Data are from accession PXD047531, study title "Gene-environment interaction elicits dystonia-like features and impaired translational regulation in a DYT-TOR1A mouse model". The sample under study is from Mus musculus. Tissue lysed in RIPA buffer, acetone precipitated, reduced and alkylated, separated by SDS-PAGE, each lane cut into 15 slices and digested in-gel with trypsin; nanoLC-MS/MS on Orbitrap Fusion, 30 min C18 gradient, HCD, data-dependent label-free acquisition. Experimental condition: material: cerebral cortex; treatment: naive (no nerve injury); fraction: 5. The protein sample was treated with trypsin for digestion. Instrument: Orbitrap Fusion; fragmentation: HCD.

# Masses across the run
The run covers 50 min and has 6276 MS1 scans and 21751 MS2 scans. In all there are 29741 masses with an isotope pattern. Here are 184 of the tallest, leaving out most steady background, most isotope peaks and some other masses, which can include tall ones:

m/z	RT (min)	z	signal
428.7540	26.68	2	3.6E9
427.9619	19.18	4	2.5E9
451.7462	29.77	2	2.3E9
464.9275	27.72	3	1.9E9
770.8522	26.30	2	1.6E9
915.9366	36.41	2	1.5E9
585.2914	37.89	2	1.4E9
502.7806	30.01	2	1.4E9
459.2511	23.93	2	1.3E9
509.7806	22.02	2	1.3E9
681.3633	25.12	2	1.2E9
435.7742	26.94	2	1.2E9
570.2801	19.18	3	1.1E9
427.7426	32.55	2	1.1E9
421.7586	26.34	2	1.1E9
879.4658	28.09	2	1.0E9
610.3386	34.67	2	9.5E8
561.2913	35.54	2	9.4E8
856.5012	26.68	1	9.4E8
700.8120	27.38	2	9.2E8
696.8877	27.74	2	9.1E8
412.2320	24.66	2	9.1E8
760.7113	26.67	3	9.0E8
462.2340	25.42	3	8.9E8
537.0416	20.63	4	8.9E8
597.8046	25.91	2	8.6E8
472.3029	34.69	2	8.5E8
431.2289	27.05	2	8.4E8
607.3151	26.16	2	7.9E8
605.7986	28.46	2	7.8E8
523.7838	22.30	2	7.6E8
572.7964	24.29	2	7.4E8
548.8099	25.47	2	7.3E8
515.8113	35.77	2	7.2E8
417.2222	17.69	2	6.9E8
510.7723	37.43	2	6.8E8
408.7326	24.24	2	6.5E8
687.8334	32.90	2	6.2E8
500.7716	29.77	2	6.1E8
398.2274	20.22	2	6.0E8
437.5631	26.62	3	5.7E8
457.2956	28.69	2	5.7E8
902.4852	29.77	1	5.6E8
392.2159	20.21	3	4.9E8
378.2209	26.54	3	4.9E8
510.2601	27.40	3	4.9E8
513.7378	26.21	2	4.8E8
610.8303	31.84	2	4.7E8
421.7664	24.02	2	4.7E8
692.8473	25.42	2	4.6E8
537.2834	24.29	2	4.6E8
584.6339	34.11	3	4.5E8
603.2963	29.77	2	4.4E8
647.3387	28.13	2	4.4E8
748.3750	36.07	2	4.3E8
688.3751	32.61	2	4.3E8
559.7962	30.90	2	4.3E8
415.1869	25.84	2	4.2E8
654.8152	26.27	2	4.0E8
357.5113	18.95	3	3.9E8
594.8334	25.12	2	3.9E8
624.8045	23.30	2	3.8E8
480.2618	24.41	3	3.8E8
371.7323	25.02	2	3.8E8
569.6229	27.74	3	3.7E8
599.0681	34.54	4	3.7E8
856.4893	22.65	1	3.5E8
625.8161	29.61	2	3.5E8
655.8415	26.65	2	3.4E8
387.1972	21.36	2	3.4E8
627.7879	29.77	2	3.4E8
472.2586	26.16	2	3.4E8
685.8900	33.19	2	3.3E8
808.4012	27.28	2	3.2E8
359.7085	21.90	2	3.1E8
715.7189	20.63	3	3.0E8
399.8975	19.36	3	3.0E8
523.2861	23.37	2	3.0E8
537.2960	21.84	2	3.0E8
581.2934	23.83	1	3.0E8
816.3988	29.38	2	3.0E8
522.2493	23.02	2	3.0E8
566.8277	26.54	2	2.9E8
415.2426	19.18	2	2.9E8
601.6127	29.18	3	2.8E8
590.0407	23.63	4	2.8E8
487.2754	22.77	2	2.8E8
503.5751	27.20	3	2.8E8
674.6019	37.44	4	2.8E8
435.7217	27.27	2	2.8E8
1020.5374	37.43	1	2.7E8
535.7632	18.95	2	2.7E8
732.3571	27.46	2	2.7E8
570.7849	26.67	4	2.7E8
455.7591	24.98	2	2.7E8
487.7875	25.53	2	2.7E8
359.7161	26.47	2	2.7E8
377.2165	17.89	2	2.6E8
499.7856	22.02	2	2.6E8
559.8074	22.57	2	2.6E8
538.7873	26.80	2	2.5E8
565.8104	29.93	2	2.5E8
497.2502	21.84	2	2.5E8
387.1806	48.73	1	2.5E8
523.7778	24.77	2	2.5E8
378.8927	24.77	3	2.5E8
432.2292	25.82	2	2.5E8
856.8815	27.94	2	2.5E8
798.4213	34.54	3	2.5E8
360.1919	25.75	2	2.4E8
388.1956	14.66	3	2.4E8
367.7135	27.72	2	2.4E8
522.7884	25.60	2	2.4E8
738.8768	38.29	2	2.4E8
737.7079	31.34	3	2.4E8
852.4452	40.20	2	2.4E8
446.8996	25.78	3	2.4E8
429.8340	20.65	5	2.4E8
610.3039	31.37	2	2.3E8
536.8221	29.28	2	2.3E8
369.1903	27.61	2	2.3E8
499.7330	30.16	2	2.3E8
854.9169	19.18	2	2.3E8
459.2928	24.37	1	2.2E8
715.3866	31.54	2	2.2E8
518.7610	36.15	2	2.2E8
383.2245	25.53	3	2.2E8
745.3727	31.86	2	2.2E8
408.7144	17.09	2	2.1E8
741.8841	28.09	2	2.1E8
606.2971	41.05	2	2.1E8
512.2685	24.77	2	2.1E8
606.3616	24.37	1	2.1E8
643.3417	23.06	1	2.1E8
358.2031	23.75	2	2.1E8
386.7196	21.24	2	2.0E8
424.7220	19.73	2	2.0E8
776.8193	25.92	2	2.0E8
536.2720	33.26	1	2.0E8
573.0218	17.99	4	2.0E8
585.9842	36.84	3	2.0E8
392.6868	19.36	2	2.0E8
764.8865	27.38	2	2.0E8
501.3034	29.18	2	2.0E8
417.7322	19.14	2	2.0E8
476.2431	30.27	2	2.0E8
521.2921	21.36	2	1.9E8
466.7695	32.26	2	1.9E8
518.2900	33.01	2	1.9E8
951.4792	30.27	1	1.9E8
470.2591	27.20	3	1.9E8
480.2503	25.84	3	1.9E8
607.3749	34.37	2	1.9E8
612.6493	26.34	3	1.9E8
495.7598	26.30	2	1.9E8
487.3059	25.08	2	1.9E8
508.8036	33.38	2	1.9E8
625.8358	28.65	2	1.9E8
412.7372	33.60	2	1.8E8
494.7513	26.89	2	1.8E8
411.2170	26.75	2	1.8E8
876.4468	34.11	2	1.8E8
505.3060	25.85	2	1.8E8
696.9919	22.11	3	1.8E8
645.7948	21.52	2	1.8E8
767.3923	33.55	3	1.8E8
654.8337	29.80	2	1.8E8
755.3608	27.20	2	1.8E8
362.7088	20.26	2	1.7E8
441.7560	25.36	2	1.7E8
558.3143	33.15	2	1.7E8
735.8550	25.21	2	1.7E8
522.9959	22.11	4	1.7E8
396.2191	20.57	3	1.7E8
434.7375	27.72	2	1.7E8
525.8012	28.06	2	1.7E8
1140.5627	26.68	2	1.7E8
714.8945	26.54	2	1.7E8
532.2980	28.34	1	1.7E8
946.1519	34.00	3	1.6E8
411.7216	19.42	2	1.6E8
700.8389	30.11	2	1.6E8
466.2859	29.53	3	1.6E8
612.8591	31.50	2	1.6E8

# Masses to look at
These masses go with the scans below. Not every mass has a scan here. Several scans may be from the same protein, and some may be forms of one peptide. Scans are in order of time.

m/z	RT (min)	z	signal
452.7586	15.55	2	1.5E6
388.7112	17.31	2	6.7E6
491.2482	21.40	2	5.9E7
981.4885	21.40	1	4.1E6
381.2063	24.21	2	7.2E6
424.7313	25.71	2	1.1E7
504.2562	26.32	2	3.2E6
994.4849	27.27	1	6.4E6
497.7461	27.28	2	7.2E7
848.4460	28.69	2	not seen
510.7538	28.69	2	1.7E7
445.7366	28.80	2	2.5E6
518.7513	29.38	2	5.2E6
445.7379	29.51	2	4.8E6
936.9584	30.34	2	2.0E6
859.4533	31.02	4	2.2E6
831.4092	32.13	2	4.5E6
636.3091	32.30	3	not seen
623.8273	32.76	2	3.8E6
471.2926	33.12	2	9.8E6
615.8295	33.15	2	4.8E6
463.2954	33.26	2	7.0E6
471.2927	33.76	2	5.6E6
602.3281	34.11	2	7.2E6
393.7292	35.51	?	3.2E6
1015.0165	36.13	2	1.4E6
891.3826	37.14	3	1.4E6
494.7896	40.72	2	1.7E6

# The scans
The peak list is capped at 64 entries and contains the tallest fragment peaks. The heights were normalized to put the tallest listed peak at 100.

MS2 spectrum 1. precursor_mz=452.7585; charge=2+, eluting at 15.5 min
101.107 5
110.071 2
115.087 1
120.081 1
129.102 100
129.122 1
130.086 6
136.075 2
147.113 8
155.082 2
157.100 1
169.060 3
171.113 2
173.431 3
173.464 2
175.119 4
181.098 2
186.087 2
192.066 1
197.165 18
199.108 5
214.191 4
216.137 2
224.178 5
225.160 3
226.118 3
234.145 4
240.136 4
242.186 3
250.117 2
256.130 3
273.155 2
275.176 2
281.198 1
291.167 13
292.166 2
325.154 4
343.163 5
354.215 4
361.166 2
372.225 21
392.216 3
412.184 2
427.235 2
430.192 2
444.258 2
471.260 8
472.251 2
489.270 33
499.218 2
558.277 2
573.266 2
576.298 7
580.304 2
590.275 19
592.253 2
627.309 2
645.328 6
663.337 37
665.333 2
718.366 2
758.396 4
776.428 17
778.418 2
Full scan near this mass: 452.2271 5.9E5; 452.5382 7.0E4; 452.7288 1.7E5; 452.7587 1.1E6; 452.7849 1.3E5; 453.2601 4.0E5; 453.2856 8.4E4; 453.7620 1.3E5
Peak labels: 129.102 -> y1-H2O, 663.337 -> y7, 489.270 -> y5, 776.428 -> y8, 291.167 -> y3, 147.113 -> y1, 471.260 -> y5-H2O, 576.298 -> y6, 645.328 -> y7-H2O, 130.086 -> y1-NH3, 343.163 -> int. SPTG, 224.178 -> b2-H2O, 101.107 -> a1, 234.145 -> y2, 758.396 -> b8, 214.191 -> a2, 256.130 -> int. PTG, 225.160 -> b2-NH3, 392.216 -> y4, 242.186 -> b2, 216.137 -> y2-H2O, 273.155 -> y3-H2O
ID: KISSPTGSK
Chance of being right: 99%

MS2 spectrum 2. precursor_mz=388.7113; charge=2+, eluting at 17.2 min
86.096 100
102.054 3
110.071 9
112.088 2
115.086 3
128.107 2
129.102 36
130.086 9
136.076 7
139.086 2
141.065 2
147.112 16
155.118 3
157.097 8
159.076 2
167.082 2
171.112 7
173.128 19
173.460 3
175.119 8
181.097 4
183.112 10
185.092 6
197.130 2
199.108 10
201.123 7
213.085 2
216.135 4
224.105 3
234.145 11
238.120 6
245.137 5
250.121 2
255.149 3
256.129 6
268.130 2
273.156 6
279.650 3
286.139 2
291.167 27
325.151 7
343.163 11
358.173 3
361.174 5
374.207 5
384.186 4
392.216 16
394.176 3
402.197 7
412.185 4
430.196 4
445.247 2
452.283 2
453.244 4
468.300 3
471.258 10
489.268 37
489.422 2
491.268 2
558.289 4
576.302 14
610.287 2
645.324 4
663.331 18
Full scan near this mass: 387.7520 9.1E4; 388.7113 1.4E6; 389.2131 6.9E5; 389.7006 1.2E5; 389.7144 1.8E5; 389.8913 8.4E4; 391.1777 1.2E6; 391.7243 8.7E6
Compared with scan 1, the neutral mass is about 128.09 Da lighter. Shared peaks include scan 1's y1, y2, y3, y4, y5, y6 and y7.
Peak labels: 86.096 -> immonium L/I, 489.268 -> y5, 129.102 -> y1-H2O, 291.167 -> y3, 173.128 -> a2, 663.331 -> y7, 392.216 -> y4, 147.112 -> y1, 576.302 -> y6, 234.145 -> y2, 343.163 -> int. SPTG, 183.112 -> b2-H2O, 471.258 -> y5-H2O, 199.108 -> int. PT, 130.086 -> y1-NH3, 157.097 -> int. SP-CO, 201.123 -> b2, 171.112 -> int. PT-CO, 238.120 -> int. PTG-H2O, 256.129 -> int. PTG, 185.092 -> int. SP, 273.156 -> y3-H2O, 374.207 -> y4-H2O, 245.137 -> y5++, 645.324 -> y7-H2O, 558.289 -> y6-H2O, 216.135 -> y2-H2O, 181.097 -> int. PT-H2O, 279.650 -> y6-H2O++, 286.139 -> int. SPT, 159.076 -> int. TG, 268.130 -> int. SPT-H2O, 141.065 -> int. TG-H2O, 167.082 -> int. SP-H2O
ID: ISSPTGSK
Chance of being right: 99%

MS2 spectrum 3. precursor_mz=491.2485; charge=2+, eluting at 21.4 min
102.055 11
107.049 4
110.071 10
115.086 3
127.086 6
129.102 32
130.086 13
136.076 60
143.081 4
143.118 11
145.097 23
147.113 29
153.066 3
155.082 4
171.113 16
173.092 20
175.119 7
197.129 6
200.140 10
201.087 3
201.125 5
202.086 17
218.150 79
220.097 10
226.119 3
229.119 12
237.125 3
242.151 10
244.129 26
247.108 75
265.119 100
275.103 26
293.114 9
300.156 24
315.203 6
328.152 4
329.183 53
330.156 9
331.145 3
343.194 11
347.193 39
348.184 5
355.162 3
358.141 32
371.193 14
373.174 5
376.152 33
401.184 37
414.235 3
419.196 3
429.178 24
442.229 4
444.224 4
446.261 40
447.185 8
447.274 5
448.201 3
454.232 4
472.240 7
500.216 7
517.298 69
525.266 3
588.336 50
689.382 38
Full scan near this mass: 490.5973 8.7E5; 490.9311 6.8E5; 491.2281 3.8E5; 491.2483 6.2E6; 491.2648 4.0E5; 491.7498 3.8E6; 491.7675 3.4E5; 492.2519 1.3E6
Peak labels: 265.119 -> a2, 218.150 -> y2, 517.298 -> y5, 136.076 -> immonium Y, 329.183 -> y3-H2O, 588.336 -> y6, 446.261 -> y4, 347.193 -> y3, 689.382 -> y7, 376.152 -> b3-H2O, 129.102 -> y1-H2O, 147.113 -> y1, 244.129 -> int. TAA, 275.103 -> b2-H2O, 300.156 -> int. AVE, 145.097 -> int. TA-CO, 173.092 -> int. TA, 171.113 -> int. AV, 371.193 -> int. AAVE, 130.086 -> y1-NH3, 229.119 -> int. VE, 102.055 -> a1, 143.118 -> int. AV-CO, 200.140 -> y2-H2O, 242.151 -> int. AAV, 293.114 -> b2, 447.185 -> b4-H2O, 201.125 -> y2-NH3, 143.081 -> int. AA, 155.082 -> int. TA-H2O, 226.119 -> int. TAA-H2O, 201.087 -> int. EA, 115.086 -> int. AA-CO
ID: EYTAAVEAK
Chance of being right: 99%

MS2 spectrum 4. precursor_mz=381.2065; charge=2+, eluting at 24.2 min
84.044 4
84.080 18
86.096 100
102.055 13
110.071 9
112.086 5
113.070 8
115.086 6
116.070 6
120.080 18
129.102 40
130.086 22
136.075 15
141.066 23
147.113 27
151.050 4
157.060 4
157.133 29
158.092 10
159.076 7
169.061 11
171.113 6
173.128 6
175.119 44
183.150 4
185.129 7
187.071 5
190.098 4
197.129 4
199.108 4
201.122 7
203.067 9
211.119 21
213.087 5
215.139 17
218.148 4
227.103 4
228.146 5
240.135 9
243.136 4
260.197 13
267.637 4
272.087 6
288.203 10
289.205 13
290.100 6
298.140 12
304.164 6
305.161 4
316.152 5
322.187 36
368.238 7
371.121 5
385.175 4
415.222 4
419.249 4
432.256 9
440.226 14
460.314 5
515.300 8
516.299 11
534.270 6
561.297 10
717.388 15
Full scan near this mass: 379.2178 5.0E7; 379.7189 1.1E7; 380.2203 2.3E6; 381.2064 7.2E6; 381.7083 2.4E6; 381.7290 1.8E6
Peak labels: 86.096 -> immonium L/I, 129.102 -> y1-H2O, 147.113 -> y1, 130.086 -> y1-NH3, 84.080 -> immonium K-NH3, 260.197 -> y2, 298.140 -> int. DSL-H2O, 169.061 -> b2-H2O, 159.076 -> a2, 290.100 -> int. SDS, 272.087 -> int. SDS-H2O, 187.071 -> b2, 371.121 -> b4-H2O, 316.152 -> int. DSL, 460.314 -> y4
ID: [+42.0106]-GSDSLIK
Chance of being right: 70%

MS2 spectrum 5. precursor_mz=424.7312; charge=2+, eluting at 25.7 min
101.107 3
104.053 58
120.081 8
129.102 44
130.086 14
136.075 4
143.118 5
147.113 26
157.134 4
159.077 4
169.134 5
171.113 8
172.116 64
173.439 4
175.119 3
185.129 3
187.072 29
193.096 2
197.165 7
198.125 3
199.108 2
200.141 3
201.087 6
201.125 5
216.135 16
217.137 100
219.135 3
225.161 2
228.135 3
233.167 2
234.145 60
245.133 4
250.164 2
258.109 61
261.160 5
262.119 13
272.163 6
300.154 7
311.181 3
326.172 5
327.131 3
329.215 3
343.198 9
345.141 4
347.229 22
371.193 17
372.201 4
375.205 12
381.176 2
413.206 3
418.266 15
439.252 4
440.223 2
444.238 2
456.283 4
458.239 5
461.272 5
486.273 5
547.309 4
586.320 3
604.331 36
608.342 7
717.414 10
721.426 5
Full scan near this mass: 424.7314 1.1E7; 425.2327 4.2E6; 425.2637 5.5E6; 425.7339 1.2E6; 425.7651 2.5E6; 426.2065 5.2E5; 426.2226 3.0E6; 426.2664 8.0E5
Peak labels: 217.137 -> a2, 258.109 -> int. GEA, 234.145 -> y2, 104.053 -> immonium M, 129.102 -> y1-H2O, 604.331 -> y6, 187.072 -> int. GE, 147.113 -> y1, 347.229 -> y3, 371.193 -> int. LGEA, 216.135 -> y2-H2O, 418.266 -> y4, 130.086 -> y1-NH3, 717.414 -> y7, 171.113 -> int. LG, 300.154 -> int. LGE, 201.087 -> int. EA, 272.163 -> int. ALS, 201.125 -> y4-NH3++, 143.118 -> int. LG-CO, 245.133 -> b2, 159.077 -> int. GE-CO, 157.134 -> int. AL-CO, 547.309 -> y5, 185.129 -> int. AL, 101.107 -> immonium K, 329.215 -> y3-H2O, 586.320 -> y6-H2O
ID: MLGEALSK
Chance of being right: 99%

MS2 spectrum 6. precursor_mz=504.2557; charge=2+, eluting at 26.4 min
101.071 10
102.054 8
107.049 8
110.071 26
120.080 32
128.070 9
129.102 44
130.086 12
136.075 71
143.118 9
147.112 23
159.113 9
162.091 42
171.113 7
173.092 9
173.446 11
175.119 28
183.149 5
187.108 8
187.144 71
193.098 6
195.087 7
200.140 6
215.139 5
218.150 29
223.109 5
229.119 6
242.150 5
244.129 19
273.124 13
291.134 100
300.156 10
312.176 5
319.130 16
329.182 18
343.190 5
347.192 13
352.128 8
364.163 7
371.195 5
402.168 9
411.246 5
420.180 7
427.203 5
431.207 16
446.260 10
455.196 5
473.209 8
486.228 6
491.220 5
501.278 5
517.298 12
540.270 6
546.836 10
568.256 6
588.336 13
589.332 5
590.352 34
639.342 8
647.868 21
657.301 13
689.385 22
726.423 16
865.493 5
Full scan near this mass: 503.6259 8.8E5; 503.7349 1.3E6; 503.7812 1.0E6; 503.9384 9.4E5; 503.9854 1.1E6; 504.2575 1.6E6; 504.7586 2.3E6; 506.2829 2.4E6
Relative to scan 3, this peptide measures about 26.01 Da heavier. The peaks in common include scan 3's y1, y2, y3, y4, y5, y6 and y7. Shifted by that mass: scan 3's b2 to 319.130.
Peak labels: 291.134 -> a2, 136.075 -> immonium Y, 129.102 -> y1-H2O, 218.150 -> y2, 147.112 -> y1, 689.385 -> y7, 244.129 -> int. TAA, 329.182 -> y3-H2O, 319.130 -> b2, 347.192 -> y3, 588.336 -> y6, 130.086 -> y1-NH3, 517.298 -> y5, 300.156 -> int. AVE, 446.260 -> y4, 402.168 -> b3-H2O, 128.070 -> a1, 473.209 -> b4-H2O, 102.054 -> immonium E, 420.180 -> b3, 200.140 -> y2-H2O, 491.220 -> b4, 371.195 -> int. AAVE, 242.150 -> int. AAV
ID: [+26.0157]-EYTAAVEAK
Chance of being right: 90%

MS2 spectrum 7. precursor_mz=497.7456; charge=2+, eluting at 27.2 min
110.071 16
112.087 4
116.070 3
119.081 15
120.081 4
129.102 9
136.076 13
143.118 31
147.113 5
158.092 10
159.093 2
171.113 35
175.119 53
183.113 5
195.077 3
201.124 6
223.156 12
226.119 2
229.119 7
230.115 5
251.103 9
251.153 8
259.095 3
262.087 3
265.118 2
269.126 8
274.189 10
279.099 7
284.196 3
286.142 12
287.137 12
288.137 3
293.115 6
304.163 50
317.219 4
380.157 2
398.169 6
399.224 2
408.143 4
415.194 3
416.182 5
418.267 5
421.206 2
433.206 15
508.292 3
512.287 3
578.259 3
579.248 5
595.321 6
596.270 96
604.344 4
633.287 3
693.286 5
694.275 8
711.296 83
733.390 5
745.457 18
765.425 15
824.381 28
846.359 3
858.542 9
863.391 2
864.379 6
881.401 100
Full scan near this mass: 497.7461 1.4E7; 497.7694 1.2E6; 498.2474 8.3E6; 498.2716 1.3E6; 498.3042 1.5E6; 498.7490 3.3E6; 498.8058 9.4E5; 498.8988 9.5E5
Peak labels: 881.401 -> y7, 596.270 -> y4, 711.296 -> y5, 175.119 -> y1, 304.163 -> y2, 171.113 -> b2, 143.118 -> a2, 824.381 -> y6, 433.206 -> y3, 136.076 -> immonium Y, 287.137 -> y2-NH3, 286.142 -> int. GLD, 158.092 -> y1-NH3, 251.103 -> int. DY-CO, 694.275 -> y5-NH3, 229.119 -> int. LD, 279.099 -> int. DY, 201.124 -> int. LD-CO, 864.379 -> y7-NH3, 293.115 -> int. YE, 579.248 -> y4-NH3, 416.182 -> y3-NH3, 693.286 -> y5-H2O, 408.143 -> int. DYE, 112.087 -> immonium R-NH3, 578.259 -> y4-H2O, 259.095 -> int. EE, 415.194 -> y3-H2O, 284.196 -> b3, 863.391 -> y7-H2O, 399.224 -> b4, 265.118 -> int. YE-CO
ID: LGLDYEER
Chance of being right: 99%

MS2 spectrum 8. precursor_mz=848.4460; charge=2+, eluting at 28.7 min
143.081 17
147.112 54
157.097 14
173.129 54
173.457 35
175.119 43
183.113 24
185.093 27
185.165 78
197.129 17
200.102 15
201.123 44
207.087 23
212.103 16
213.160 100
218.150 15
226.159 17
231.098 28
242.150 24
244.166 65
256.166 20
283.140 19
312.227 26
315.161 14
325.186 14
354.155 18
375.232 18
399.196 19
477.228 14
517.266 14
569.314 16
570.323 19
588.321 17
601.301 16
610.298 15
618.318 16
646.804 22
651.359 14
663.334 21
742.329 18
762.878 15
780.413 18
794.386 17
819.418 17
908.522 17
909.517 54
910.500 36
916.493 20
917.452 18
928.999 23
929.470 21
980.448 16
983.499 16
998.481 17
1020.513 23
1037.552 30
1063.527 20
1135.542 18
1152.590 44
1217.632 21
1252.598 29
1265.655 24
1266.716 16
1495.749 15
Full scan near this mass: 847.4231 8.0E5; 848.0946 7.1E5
Peak labels: 173.129 -> a2, 201.123 -> b2, 1152.590 -> y9, 175.119 -> y1, 1037.552 -> y8, 1265.655 -> y10, 183.113 -> b2-H2O, 1020.513 -> y8-NH3, 780.413 -> y6, 1135.542 -> y9-NH3, 375.232 -> y3, 908.522 -> y7, 1495.749 -> y12
ID: TVTEIDEKEYISLR
Chance of being right: 99%

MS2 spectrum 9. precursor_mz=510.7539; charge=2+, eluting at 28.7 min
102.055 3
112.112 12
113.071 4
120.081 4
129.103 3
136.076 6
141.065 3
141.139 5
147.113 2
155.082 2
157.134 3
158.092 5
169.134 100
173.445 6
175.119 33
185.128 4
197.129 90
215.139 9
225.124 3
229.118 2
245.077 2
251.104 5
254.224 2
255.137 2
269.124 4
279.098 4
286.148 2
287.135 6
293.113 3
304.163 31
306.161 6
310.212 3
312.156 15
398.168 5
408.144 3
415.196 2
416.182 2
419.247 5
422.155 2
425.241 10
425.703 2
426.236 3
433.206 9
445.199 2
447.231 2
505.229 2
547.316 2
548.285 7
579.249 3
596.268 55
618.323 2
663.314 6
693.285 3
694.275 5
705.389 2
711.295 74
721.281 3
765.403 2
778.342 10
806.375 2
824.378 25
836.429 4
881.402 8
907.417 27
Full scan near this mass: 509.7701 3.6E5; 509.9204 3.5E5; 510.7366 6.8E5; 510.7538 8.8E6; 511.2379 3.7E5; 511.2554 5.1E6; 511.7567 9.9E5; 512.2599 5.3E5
Against scan 7, the neutral mass is about 26.02 Da heavier. Recurring here: that scan's y1, y2, y3, y4, y5, y6 and y7. Shifted by that mass: that scan's b2 to 197.129, b3 to 310.212, b4 to 425.241.
Peak labels: 169.134 -> a2, 197.129 -> b2, 711.295 -> y5, 596.268 -> y4, 175.119 -> y1, 304.163 -> y2, 824.378 -> y6, 112.112 -> a1, 425.241 -> b4, 433.206 -> y3, 881.402 -> y7, 287.135 -> y2-NH3, 136.076 -> immonium Y, 158.092 -> y1-NH3, 251.104 -> int. DY-CO, 694.275 -> y5-NH3, 279.098 -> int. DY, 693.285 -> y5-H2O, 408.144 -> int. DYE, 293.113 -> int. YE, 310.212 -> b3, 102.055 -> immonium E, 286.148 -> y2-H2O, 415.196 -> y3-H2O, 229.118 -> int. LD, 806.375 -> y6-H2O, 416.182 -> y3-NH3, 422.155 -> int. YEE
ID: [+26.0157]-LGLDYEER
Chance of being right: 85%

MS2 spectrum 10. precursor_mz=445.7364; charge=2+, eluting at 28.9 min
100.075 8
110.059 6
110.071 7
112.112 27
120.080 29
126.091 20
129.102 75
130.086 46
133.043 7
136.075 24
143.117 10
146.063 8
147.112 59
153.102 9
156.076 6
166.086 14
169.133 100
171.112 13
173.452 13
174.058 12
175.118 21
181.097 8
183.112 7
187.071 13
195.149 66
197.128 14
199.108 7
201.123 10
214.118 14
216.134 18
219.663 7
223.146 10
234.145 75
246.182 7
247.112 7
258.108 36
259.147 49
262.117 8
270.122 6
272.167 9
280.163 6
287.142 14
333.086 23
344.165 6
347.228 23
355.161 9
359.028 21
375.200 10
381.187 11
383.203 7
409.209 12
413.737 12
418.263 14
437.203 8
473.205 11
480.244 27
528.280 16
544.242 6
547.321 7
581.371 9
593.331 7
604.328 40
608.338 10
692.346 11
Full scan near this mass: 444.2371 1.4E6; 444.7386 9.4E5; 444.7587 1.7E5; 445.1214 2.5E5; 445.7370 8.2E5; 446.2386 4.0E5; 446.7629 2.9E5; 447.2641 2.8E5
Relative to scan 5, the neutral mass is about 42.01 Da heavier. The peaks in common include that scan's y1, y2, y3, y4 and y6. Shifted by that mass: scan 5's b2 to 287.142.
Peak labels: 129.102 -> y1-H2O, 234.145 -> y2, 147.112 -> y1, 259.147 -> a2, 130.086 -> y1-NH3, 604.328 -> y6, 258.108 -> int. GEA, 347.228 -> y3, 216.134 -> y2-H2O, 287.142 -> b2, 418.263 -> y4, 174.058 -> b1, 473.205 -> b4, 201.123 -> y4-NH3++, 146.063 -> a1, 344.165 -> b3, 544.242 -> b5
ID: [+42.0106]-MLGEALSK
Chance of being right: 85%

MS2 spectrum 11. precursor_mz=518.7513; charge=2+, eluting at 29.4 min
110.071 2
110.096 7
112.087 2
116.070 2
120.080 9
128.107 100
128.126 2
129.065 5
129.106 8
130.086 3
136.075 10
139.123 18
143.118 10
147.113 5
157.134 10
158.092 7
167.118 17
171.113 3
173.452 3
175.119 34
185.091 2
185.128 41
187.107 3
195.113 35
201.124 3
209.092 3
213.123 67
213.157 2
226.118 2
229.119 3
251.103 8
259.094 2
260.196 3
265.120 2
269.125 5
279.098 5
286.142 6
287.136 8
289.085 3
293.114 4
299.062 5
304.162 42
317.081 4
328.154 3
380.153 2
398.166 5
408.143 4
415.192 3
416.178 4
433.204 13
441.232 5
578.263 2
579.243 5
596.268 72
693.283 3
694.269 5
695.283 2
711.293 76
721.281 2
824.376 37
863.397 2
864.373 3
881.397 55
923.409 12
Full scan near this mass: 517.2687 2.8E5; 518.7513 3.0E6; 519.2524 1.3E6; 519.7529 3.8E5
Compared with scan 7, this peptide measures about 42.01 Da heavier. Recurring here: that scan's y1, y2, y3, y4, y5, y6 and y7. Shifted by that mass: that scan's b2 to 213.123, b4 to 441.232.
Peak labels: 128.107 -> a1, 711.293 -> y5, 596.268 -> y4, 213.123 -> b2, 881.397 -> y7, 304.162 -> y2, 185.128 -> a2, 824.376 -> y6, 195.113 -> b2-H2O, 175.119 -> y1, 433.204 -> y3, 136.075 -> immonium Y, 143.118 -> int. GL-CO, 287.136 -> y2-NH3, 251.103 -> int. DY-CO, 158.092 -> y1-NH3, 694.269 -> y5-NH3, 441.232 -> b4, 579.243 -> y4-NH3, 279.098 -> int. DY, 293.114 -> int. YE, 416.178 -> y3-NH3, 408.143 -> int. DYE, 171.113 -> int. GL, 864.373 -> y7-NH3, 229.119 -> int. LD, 693.283 -> y5-H2O, 415.192 -> y3-H2O, 201.124 -> int. LD-CO, 112.087 -> immonium R-NH3, 259.094 -> int. EE, 265.120 -> int. YE-CO
ID: [+42.0106]-LGLDYEER
Chance of being right: 90%

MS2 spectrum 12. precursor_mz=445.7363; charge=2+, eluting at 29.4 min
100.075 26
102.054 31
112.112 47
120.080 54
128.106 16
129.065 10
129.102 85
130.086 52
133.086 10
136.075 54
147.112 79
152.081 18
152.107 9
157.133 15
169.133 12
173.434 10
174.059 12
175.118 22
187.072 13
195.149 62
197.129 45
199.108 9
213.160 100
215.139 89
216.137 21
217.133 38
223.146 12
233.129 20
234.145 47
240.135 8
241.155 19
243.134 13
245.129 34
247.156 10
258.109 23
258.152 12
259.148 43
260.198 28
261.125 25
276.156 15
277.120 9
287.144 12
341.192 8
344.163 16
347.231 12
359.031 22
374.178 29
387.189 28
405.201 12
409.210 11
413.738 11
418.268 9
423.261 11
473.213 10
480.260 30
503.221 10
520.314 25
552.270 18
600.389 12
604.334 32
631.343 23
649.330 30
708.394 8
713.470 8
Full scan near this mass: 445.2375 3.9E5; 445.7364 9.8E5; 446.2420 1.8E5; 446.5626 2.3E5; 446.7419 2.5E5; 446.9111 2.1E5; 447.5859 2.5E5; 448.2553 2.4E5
The same precursor as scan 10. Shared peaks include that scan's b2, b3, b4, y1, y2, y3, y4 and y6.
Peak labels: 129.102 -> y1-H2O, 147.112 -> y1, 130.086 -> y1-NH3, 234.145 -> y2, 259.148 -> a2, 604.334 -> y6, 102.054 -> immonium E, 258.109 -> int. GEA, 216.137 -> y2-H2O, 344.163 -> b3, 287.144 -> b2, 347.231 -> y3, 174.059 -> b1, 473.213 -> b4, 418.268 -> y4
ID: [+42.0106]-MLGEALSK
Chance of being right: 90%

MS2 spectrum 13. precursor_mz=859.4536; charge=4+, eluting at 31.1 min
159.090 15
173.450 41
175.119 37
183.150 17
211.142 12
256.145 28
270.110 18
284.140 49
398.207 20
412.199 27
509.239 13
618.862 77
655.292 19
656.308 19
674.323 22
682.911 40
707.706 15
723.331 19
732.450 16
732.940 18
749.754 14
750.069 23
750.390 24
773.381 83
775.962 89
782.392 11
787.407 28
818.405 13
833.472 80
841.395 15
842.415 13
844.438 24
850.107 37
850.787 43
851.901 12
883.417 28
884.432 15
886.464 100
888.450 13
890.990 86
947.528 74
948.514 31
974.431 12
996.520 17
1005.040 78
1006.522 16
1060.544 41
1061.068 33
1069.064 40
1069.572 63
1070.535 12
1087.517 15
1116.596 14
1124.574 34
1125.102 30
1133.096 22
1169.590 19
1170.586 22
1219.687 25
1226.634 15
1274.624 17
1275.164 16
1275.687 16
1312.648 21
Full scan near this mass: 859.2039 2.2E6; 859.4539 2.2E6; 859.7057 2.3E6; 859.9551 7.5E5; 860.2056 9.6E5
Peak labels: 886.464 -> b8, 775.962 -> y14++, 890.990 -> y16++, 833.472 -> y15++, 1005.040 -> y18++, 618.862 -> y11++, 947.528 -> y17++, 1069.572 -> y19++ M+1, 284.140 -> int. PW, 1060.544 -> y19-NH3++, 1069.064 -> y19++, 682.911 -> y12++, 850.107 -> y22+++, 175.119 -> y1, 1124.574 -> y20-NH3++, 787.407 -> b7, 256.145 -> b5++, 412.199 -> int. PWQ, 1219.687 -> y11-NH3, 1170.586 -> b10 M+1, 1133.096 -> y20++, 1169.590 -> b10, 270.110 -> int. PGD, 996.520 -> y18-NH3++, 183.150 -> a2, 732.450 -> y13++, 159.090 -> immonium W, 818.405 -> b14-H2O++, 211.142 -> b2
ID: LPGDKEFVPWQQDLDDSVKPAQQARPTVIR via the M+1 peak
Chance of being right: 98%

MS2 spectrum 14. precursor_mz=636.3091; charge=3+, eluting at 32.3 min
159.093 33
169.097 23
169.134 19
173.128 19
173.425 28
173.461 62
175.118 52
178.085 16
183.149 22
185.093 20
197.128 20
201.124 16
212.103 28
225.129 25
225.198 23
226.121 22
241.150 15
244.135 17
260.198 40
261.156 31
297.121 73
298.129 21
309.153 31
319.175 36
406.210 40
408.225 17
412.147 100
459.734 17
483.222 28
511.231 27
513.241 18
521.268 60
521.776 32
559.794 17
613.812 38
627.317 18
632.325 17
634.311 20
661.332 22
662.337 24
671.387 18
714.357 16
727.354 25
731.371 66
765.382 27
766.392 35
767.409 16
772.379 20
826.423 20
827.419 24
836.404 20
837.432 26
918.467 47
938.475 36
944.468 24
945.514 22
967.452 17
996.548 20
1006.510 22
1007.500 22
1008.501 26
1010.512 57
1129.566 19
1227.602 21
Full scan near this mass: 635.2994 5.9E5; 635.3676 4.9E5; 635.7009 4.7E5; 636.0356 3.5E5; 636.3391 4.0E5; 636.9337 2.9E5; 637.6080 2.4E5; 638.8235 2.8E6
Peak labels: no ion series assigned
ID: unknown

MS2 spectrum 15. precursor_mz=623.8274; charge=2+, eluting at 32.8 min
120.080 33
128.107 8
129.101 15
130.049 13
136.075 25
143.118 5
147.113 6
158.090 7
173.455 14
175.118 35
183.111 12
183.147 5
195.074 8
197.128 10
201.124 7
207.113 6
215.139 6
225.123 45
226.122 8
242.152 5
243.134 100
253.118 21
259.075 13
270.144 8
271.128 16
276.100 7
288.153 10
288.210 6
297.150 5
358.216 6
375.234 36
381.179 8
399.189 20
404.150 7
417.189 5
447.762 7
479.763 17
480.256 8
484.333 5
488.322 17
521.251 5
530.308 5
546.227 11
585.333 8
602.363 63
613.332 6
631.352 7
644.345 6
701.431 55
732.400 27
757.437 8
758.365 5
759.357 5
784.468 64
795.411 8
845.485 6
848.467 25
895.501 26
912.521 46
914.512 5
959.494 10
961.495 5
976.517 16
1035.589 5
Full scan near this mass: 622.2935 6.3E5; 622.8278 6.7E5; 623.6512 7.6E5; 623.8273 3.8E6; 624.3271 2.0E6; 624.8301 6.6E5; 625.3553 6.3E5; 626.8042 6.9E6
Peak labels: 243.134 -> a2, 784.468 -> y7-CH4SO, 602.363 -> y5, 701.431 -> y6, 912.521 -> y8-CH4SO, 375.234 -> y3, 175.118 -> y1, 848.467 -> y7, 253.118 -> b2-H2O, 399.189 -> b3, 479.763 -> y8-H2O++, 488.322 -> y4, 271.128 -> b2, 976.517 -> y8, 130.049 -> a1, 183.111 -> int. IS-H2O, 546.227 -> b4, 959.494 -> y8-NH3, 381.179 -> b3-H2O, 480.256 -> y8-NH3++, 585.333 -> y5-NH3, 201.124 -> int. IS, 276.100 -> int. QM[+15.9949], 158.090 -> y1-NH3, 242.152 -> int. LQ
ID: [+42.0106]-DLQM[+15.9949]VNISLR
Chance of being right: 75%

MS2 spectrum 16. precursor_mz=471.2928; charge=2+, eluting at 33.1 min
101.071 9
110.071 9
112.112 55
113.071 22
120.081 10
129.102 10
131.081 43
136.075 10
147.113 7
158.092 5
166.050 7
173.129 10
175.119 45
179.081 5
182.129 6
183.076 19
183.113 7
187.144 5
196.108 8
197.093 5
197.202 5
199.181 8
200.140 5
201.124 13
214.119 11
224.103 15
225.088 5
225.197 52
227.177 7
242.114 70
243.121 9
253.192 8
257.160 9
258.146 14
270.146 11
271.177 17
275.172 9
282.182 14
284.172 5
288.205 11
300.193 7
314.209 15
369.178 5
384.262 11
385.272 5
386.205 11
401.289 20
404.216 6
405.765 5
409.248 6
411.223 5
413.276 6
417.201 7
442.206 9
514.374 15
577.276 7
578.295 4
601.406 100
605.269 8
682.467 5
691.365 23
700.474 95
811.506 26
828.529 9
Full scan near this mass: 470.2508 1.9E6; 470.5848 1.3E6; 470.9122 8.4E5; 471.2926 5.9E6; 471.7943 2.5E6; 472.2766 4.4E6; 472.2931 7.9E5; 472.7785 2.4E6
Peak labels: 601.406 -> y5, 700.474 -> y6, 242.114 -> b2, 175.119 -> y1, 811.506 -> y7-NH3, 401.289 -> y3, 271.177 -> y2-NH3, 224.103 -> b2-H2O, 314.209 -> int. SLL, 514.374 -> y4, 282.182 -> int. VSL-H2O, 201.124 -> int. SL, 214.119 -> a2, 384.262 -> y3-NH3, 288.205 -> y2, 173.129 -> int. SL-CO, 828.529 -> y7, 101.071 -> immonium Q, 199.181 -> int. LL-CO, 300.193 -> int. VSL, 227.177 -> int. LL, 183.113 -> int. SL-H2O, 413.276 -> int. VSLL, 225.088 -> b2-NH3, 158.092 -> y1-NH3, 405.765 -> y7-H2O++, 682.467 -> y6-H2O
ID: [+42.0106]-AQVSLLIR
Chance of being right: 85%

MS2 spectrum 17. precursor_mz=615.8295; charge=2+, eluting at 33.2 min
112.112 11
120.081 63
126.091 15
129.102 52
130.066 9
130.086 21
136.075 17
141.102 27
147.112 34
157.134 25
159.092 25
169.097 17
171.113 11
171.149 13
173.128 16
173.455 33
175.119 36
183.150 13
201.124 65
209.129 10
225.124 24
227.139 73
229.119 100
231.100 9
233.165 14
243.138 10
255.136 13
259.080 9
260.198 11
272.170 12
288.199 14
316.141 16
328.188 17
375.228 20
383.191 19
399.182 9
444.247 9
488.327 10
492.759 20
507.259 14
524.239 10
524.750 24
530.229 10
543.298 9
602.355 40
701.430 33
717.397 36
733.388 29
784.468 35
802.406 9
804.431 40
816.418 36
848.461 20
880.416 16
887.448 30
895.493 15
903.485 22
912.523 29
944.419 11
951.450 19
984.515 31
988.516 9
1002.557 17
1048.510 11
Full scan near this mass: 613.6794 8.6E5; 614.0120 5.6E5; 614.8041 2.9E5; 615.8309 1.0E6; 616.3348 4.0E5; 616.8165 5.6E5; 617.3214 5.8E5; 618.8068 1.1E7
Peak labels: 227.139 -> a2, 602.355 -> y5, 175.119 -> y1, 784.468 -> y7-CH4SO, 701.430 -> y6, 912.523 -> y8-CH4SO, 848.461 -> y7, 375.228 -> y3, 383.191 -> b3, 288.199 -> y2, 255.136 -> b2, 488.327 -> y4, 530.229 -> b4
ID: [+26.0157]-DLQM[+15.9949]VNISLR
Chance of being right: 80%

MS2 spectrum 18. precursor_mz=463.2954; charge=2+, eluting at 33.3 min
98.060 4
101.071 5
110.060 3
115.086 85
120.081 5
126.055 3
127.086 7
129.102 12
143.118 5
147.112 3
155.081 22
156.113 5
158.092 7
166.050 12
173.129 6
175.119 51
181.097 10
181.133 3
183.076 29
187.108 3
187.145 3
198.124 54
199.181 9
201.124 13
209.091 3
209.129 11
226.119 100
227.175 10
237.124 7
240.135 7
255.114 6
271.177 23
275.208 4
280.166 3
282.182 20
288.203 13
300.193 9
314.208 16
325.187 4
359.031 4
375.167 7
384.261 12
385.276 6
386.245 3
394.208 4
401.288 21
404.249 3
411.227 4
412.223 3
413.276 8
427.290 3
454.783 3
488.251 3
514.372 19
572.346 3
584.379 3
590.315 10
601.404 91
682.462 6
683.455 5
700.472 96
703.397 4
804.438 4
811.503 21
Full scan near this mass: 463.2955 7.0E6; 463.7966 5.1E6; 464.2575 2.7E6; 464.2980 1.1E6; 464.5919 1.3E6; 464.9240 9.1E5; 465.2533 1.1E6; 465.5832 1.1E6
Relative to scan 16, this peptide measures about 15.99 Da lighter. The peaks in common include scan 16's y1, y2, y3, y4, y5 and y6. Shifted by that mass: scan 16's b2 to 226.119.
Peak labels: 226.119 -> b2, 700.472 -> y6, 601.404 -> y5, 198.124 -> a2, 175.119 -> y1, 271.177 -> y2-NH3, 811.503 -> y7-NH3, 401.288 -> y3, 282.182 -> int. VSL-H2O, 514.372 -> y4, 314.208 -> int. SLL, 201.124 -> int. SL, 288.203 -> y2, 384.261 -> y3-NH3, 227.175 -> int. LL, 199.181 -> int. LL-CO, 300.193 -> int. VSL, 413.276 -> int. VSLL, 158.092 -> y1-NH3, 173.129 -> int. SL-CO, 682.462 -> y6-H2O, 101.071 -> immonium Q, 325.187 -> b3, 394.208 -> b4-H2O, 98.060 -> b1, 584.379 -> y5-NH3, 454.783 -> precursor-NH3++, 209.091 -> b2-NH3, 187.108 -> int. VS, 427.290 -> int. SLLI, 412.223 -> b4
ID: [+26.0157]-AQVSLLIR
Chance of being right: 90%

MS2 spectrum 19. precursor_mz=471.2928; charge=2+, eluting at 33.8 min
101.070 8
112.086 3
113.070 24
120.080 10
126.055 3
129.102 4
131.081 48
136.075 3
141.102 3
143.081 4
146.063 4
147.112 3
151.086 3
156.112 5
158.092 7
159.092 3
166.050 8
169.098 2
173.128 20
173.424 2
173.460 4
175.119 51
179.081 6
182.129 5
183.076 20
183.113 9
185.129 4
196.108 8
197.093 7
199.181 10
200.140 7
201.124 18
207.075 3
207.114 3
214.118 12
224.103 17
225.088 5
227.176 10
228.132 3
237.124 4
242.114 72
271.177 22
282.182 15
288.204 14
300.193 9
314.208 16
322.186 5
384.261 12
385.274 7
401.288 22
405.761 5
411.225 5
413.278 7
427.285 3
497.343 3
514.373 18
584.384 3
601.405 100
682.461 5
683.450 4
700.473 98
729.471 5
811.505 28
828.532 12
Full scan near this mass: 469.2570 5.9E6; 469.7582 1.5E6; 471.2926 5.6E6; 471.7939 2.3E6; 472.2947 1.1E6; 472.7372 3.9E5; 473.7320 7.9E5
The same precursor as scan 16. The peaks in common include that scan's b2, y1, y2, y3, y4, y5, y6 and y7.
Peak labels: 601.405 -> y5, 700.473 -> y6, 242.114 -> b2, 175.119 -> y1, 811.505 -> y7-NH3, 401.288 -> y3, 271.177 -> y2-NH3, 173.128 -> int. SL-CO, 201.124 -> int. SL, 514.373 -> y4, 224.103 -> b2-H2O, 314.208 -> int. SLL, 282.182 -> int. VSL-H2O, 288.204 -> y2, 214.118 -> a2, 384.261 -> y3-NH3, 828.532 -> y7, 227.176 -> int. LL, 199.181 -> int. LL-CO, 183.113 -> int. SL-H2O, 300.193 -> int. VSL, 101.070 -> immonium Q, 158.092 -> y1-NH3, 413.278 -> int. VSLL, 225.088 -> b2-NH3, 405.761 -> y7-H2O++, 682.461 -> y6-H2O, 683.450 -> y6-NH3, 497.343 -> y4-NH3, 584.384 -> y5-NH3, 112.086 -> immonium R-NH3
ID: [+42.0106]-AQVSLLIR
Chance of being right: 85%

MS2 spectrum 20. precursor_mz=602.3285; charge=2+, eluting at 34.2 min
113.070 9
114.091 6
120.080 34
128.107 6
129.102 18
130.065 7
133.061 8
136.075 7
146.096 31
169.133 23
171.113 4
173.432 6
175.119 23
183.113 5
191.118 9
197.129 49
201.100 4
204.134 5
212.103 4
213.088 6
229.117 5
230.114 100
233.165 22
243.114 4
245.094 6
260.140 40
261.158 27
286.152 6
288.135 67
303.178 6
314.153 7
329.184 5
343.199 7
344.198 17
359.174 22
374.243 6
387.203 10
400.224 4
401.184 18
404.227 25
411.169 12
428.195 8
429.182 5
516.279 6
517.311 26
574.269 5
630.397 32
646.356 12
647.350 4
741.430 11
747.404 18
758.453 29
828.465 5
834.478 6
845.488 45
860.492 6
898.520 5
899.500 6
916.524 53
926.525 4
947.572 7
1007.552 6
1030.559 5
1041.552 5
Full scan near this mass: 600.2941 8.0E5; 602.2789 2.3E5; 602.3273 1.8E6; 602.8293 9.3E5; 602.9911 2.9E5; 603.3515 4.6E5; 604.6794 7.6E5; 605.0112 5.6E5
Peak labels: 230.114 -> int. TQ, 288.135 -> b2, 916.524 -> y8, 845.488 -> y7, 260.140 -> a2, 120.080 -> immonium F, 630.397 -> y5, 146.096 -> a1, 758.453 -> y6, 517.311 -> y4, 404.227 -> y3, 175.119 -> y1, 359.174 -> b3, 741.430 -> y6-NH3, 387.203 -> y3-NH3, 428.195 -> b4-H2O, 343.199 -> int. ITQ, 286.152 -> y2-NH3, 303.178 -> y2, 899.500 -> y8-NH3, 329.184 -> int. SQL, 429.182 -> b4-NH3, 828.465 -> y7-NH3, 1030.559 -> y9, 898.520 -> y8-H2O, 574.269 -> b5, 212.103 -> int. TQ-H2O
ID: [+26.0157]-FNASQLITQR
Chance of being right: 85%

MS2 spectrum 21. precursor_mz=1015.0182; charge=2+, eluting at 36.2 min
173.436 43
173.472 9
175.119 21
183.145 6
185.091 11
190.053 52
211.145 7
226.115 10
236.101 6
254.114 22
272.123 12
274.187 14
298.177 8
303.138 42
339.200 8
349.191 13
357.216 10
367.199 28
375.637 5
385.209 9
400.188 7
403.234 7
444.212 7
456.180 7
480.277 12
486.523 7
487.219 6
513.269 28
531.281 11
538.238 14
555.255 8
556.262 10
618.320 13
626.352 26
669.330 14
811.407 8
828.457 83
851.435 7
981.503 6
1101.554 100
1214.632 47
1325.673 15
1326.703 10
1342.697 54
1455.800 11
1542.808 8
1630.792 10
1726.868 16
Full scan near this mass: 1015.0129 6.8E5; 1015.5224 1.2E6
Peak labels: 1101.554 -> y11, 828.457 -> y8, 1342.697 -> y13, 190.053 -> b1, 1214.632 -> y12, 303.138 -> b2, 513.269 -> y5-H2O, 626.352 -> int. PSSIQI, 254.114 -> int. PSS-H2O, 175.119 -> y1, 1726.868 -> y17, 1325.673 -> y13-NH3, 274.187 -> y2, 669.330 -> b6-H2O, 618.320 -> y6, 272.123 -> int. PSS, 185.091 -> int. PS, 1455.800 -> y14, 531.281 -> y5, 385.209 -> int. LPSS, 298.177 -> int. LPS, 1542.808 -> y15, 211.145 -> int. LP, 403.234 -> y3, 400.188 -> b3, 487.219 -> b4
ID: [+42.0106]-M[+15.9949]LPSSIQISGEPLSGAEVR
Chance of being right: 99%

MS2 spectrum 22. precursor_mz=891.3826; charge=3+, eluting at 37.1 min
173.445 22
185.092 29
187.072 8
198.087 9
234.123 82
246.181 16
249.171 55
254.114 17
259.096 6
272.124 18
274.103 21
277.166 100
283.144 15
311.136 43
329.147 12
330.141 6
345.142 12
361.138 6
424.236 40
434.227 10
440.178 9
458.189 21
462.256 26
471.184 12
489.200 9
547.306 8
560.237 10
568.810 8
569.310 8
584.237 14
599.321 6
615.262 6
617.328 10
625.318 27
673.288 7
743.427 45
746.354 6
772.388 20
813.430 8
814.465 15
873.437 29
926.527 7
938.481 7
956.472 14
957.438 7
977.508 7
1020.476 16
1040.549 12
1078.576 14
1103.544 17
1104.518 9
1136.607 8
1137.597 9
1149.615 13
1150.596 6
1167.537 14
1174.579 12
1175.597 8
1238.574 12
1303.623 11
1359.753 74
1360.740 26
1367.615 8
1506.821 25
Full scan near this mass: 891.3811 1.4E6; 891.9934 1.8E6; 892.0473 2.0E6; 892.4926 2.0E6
Peak labels: 311.136 -> b4-H2O, 873.437 -> y7, 185.092 -> b2, 625.318 -> y5, 462.256 -> y4, 458.189 -> b5, 274.103 -> int. SGE, 772.388 -> y6, 272.124 -> b3, 254.114 -> b3-H2O, 1103.544 -> y9-CH4SO, 1020.476 -> y8, 246.181 -> y2, 1167.537 -> y9, 956.472 -> y8-CH4SO, 584.237 -> b7-H2O, 329.147 -> b4, 1174.579 -> y10-CH4SO, 345.142 -> int. ASGE, 1238.574 -> y10, 1303.623 -> y11-CH4SO, 440.178 -> b5-H2O, 1367.615 -> y11, 361.138 -> int. SGES
ID: [+42.0106]-AASGESGASGGGGSTEEAFM[+15.9949]TFYSEVK
Chance of being right: 99%

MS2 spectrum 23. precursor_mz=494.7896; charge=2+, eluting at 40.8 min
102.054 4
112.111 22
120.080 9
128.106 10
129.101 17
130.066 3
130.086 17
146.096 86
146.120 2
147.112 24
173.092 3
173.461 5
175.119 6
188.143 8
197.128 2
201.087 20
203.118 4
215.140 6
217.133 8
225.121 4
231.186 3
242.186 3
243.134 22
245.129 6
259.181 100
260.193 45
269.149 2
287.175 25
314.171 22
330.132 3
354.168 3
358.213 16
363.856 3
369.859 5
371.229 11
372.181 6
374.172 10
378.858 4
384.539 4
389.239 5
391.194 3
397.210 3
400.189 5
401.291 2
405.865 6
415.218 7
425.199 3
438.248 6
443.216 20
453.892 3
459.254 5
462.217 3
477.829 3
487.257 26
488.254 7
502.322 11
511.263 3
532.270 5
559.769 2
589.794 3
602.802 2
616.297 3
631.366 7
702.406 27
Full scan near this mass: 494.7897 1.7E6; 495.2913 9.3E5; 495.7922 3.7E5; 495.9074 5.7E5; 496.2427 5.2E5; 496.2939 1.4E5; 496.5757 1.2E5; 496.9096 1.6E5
Peak labels: 259.181 -> a2, 260.193 -> y2, 702.406 -> y6, 487.257 -> b4, 287.175 -> b2, 147.112 -> y1, 314.171 -> int. AEL, 243.134 -> int. EL, 112.111 -> a1, 443.216 -> int. AELE, 201.087 -> int. AE, 129.101 -> y1-H2O, 130.086 -> y1-NH3, 358.213 -> b3, 502.322 -> y4, 371.229 -> y3-H2O, 120.080 -> immonium F, 631.366 -> y5, 215.140 -> int. EL-CO, 389.239 -> y3, 102.054 -> immonium E, 225.121 -> int. EL-H2O, 242.186 -> y2-H2O, 173.092 -> int. AE-CO
ID: [+26.0157]-LFAELEIK
Chance of being right: 90%

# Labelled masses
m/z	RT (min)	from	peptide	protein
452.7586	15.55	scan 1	KISSPTGSK	Phb2
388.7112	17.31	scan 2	ISSPTGSK	Phb2
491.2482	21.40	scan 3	EYTAAVEAK	Phb2
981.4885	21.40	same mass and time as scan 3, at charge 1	EYTAAVEAK	Phb2
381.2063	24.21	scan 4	[+42.0106]-GSDSLIK (uncertain)	Phb2, if the peptide is right
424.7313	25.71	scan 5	MLGEALSK	Phb2
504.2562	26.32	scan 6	[+26.0157]-EYTAAVEAK	Phb2
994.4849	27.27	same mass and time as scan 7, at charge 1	LGLDYEER	Phb2
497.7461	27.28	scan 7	LGLDYEER	Phb2
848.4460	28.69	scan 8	TVTEIDEKEYISLR	Psme3
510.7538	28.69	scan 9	[+26.0157]-LGLDYEER	Phb2
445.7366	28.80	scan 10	[+42.0106]-MLGEALSK	Phb2
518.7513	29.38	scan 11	[+42.0106]-LGLDYEER	Phb2
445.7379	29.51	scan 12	[+42.0106]-MLGEALSK	Phb2
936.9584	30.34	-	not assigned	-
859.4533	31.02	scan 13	LPGDKEFVPWQQDLDDSVKPAQQARPTVIR via the M+1 peak	Prkab2
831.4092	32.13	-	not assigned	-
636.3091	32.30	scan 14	not assigned	-
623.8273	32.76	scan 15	[+42.0106]-DLQM[+15.9949]VNISLR (uncertain)	Phb2, if the peptide is right
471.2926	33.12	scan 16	[+42.0106]-AQVSLLIR	Phb2
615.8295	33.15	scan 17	[+26.0157]-DLQM[+15.9949]VNISLR (uncertain)	Phb2, if the peptide is right
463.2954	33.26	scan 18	[+26.0157]-AQVSLLIR	Phb2
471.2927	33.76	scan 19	[+42.0106]-AQVSLLIR	Phb2
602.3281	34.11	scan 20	[+26.0157]-FNASQLITQR	Phb2
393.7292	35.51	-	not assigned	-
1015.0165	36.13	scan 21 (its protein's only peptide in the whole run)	[+42.0106]-M[+15.9949]LPSSIQISGEPLSGAEVR	Lrrc73 (rests on one peptide)
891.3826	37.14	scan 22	[+42.0106]-AASGESGASGGGGSTEEAFM[+15.9949]TFYSEVK	Dnajc8
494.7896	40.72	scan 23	[+26.0157]-LFAELEIK	Dnajc8

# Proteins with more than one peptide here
- Scans 1, 2, 3, 5, 6, 7, 9, 10, 11, 12, 16, 18, 19 and 20: 7 peptides of Prohibitin-2 (Phb2, O35129). These scans cover residues 89-97, 124-131, 148-165, 192-200 and 237-244 of its 299 residues. Scans 4, 15 and 17 may belong here too.
- Scans 22 and 23: 2 peptides of DnaJ homolog subfamily C member 8 (Dnajc8, Q6NZB0). These scans cover residues 2-28 and 169-176 of its 253 residues.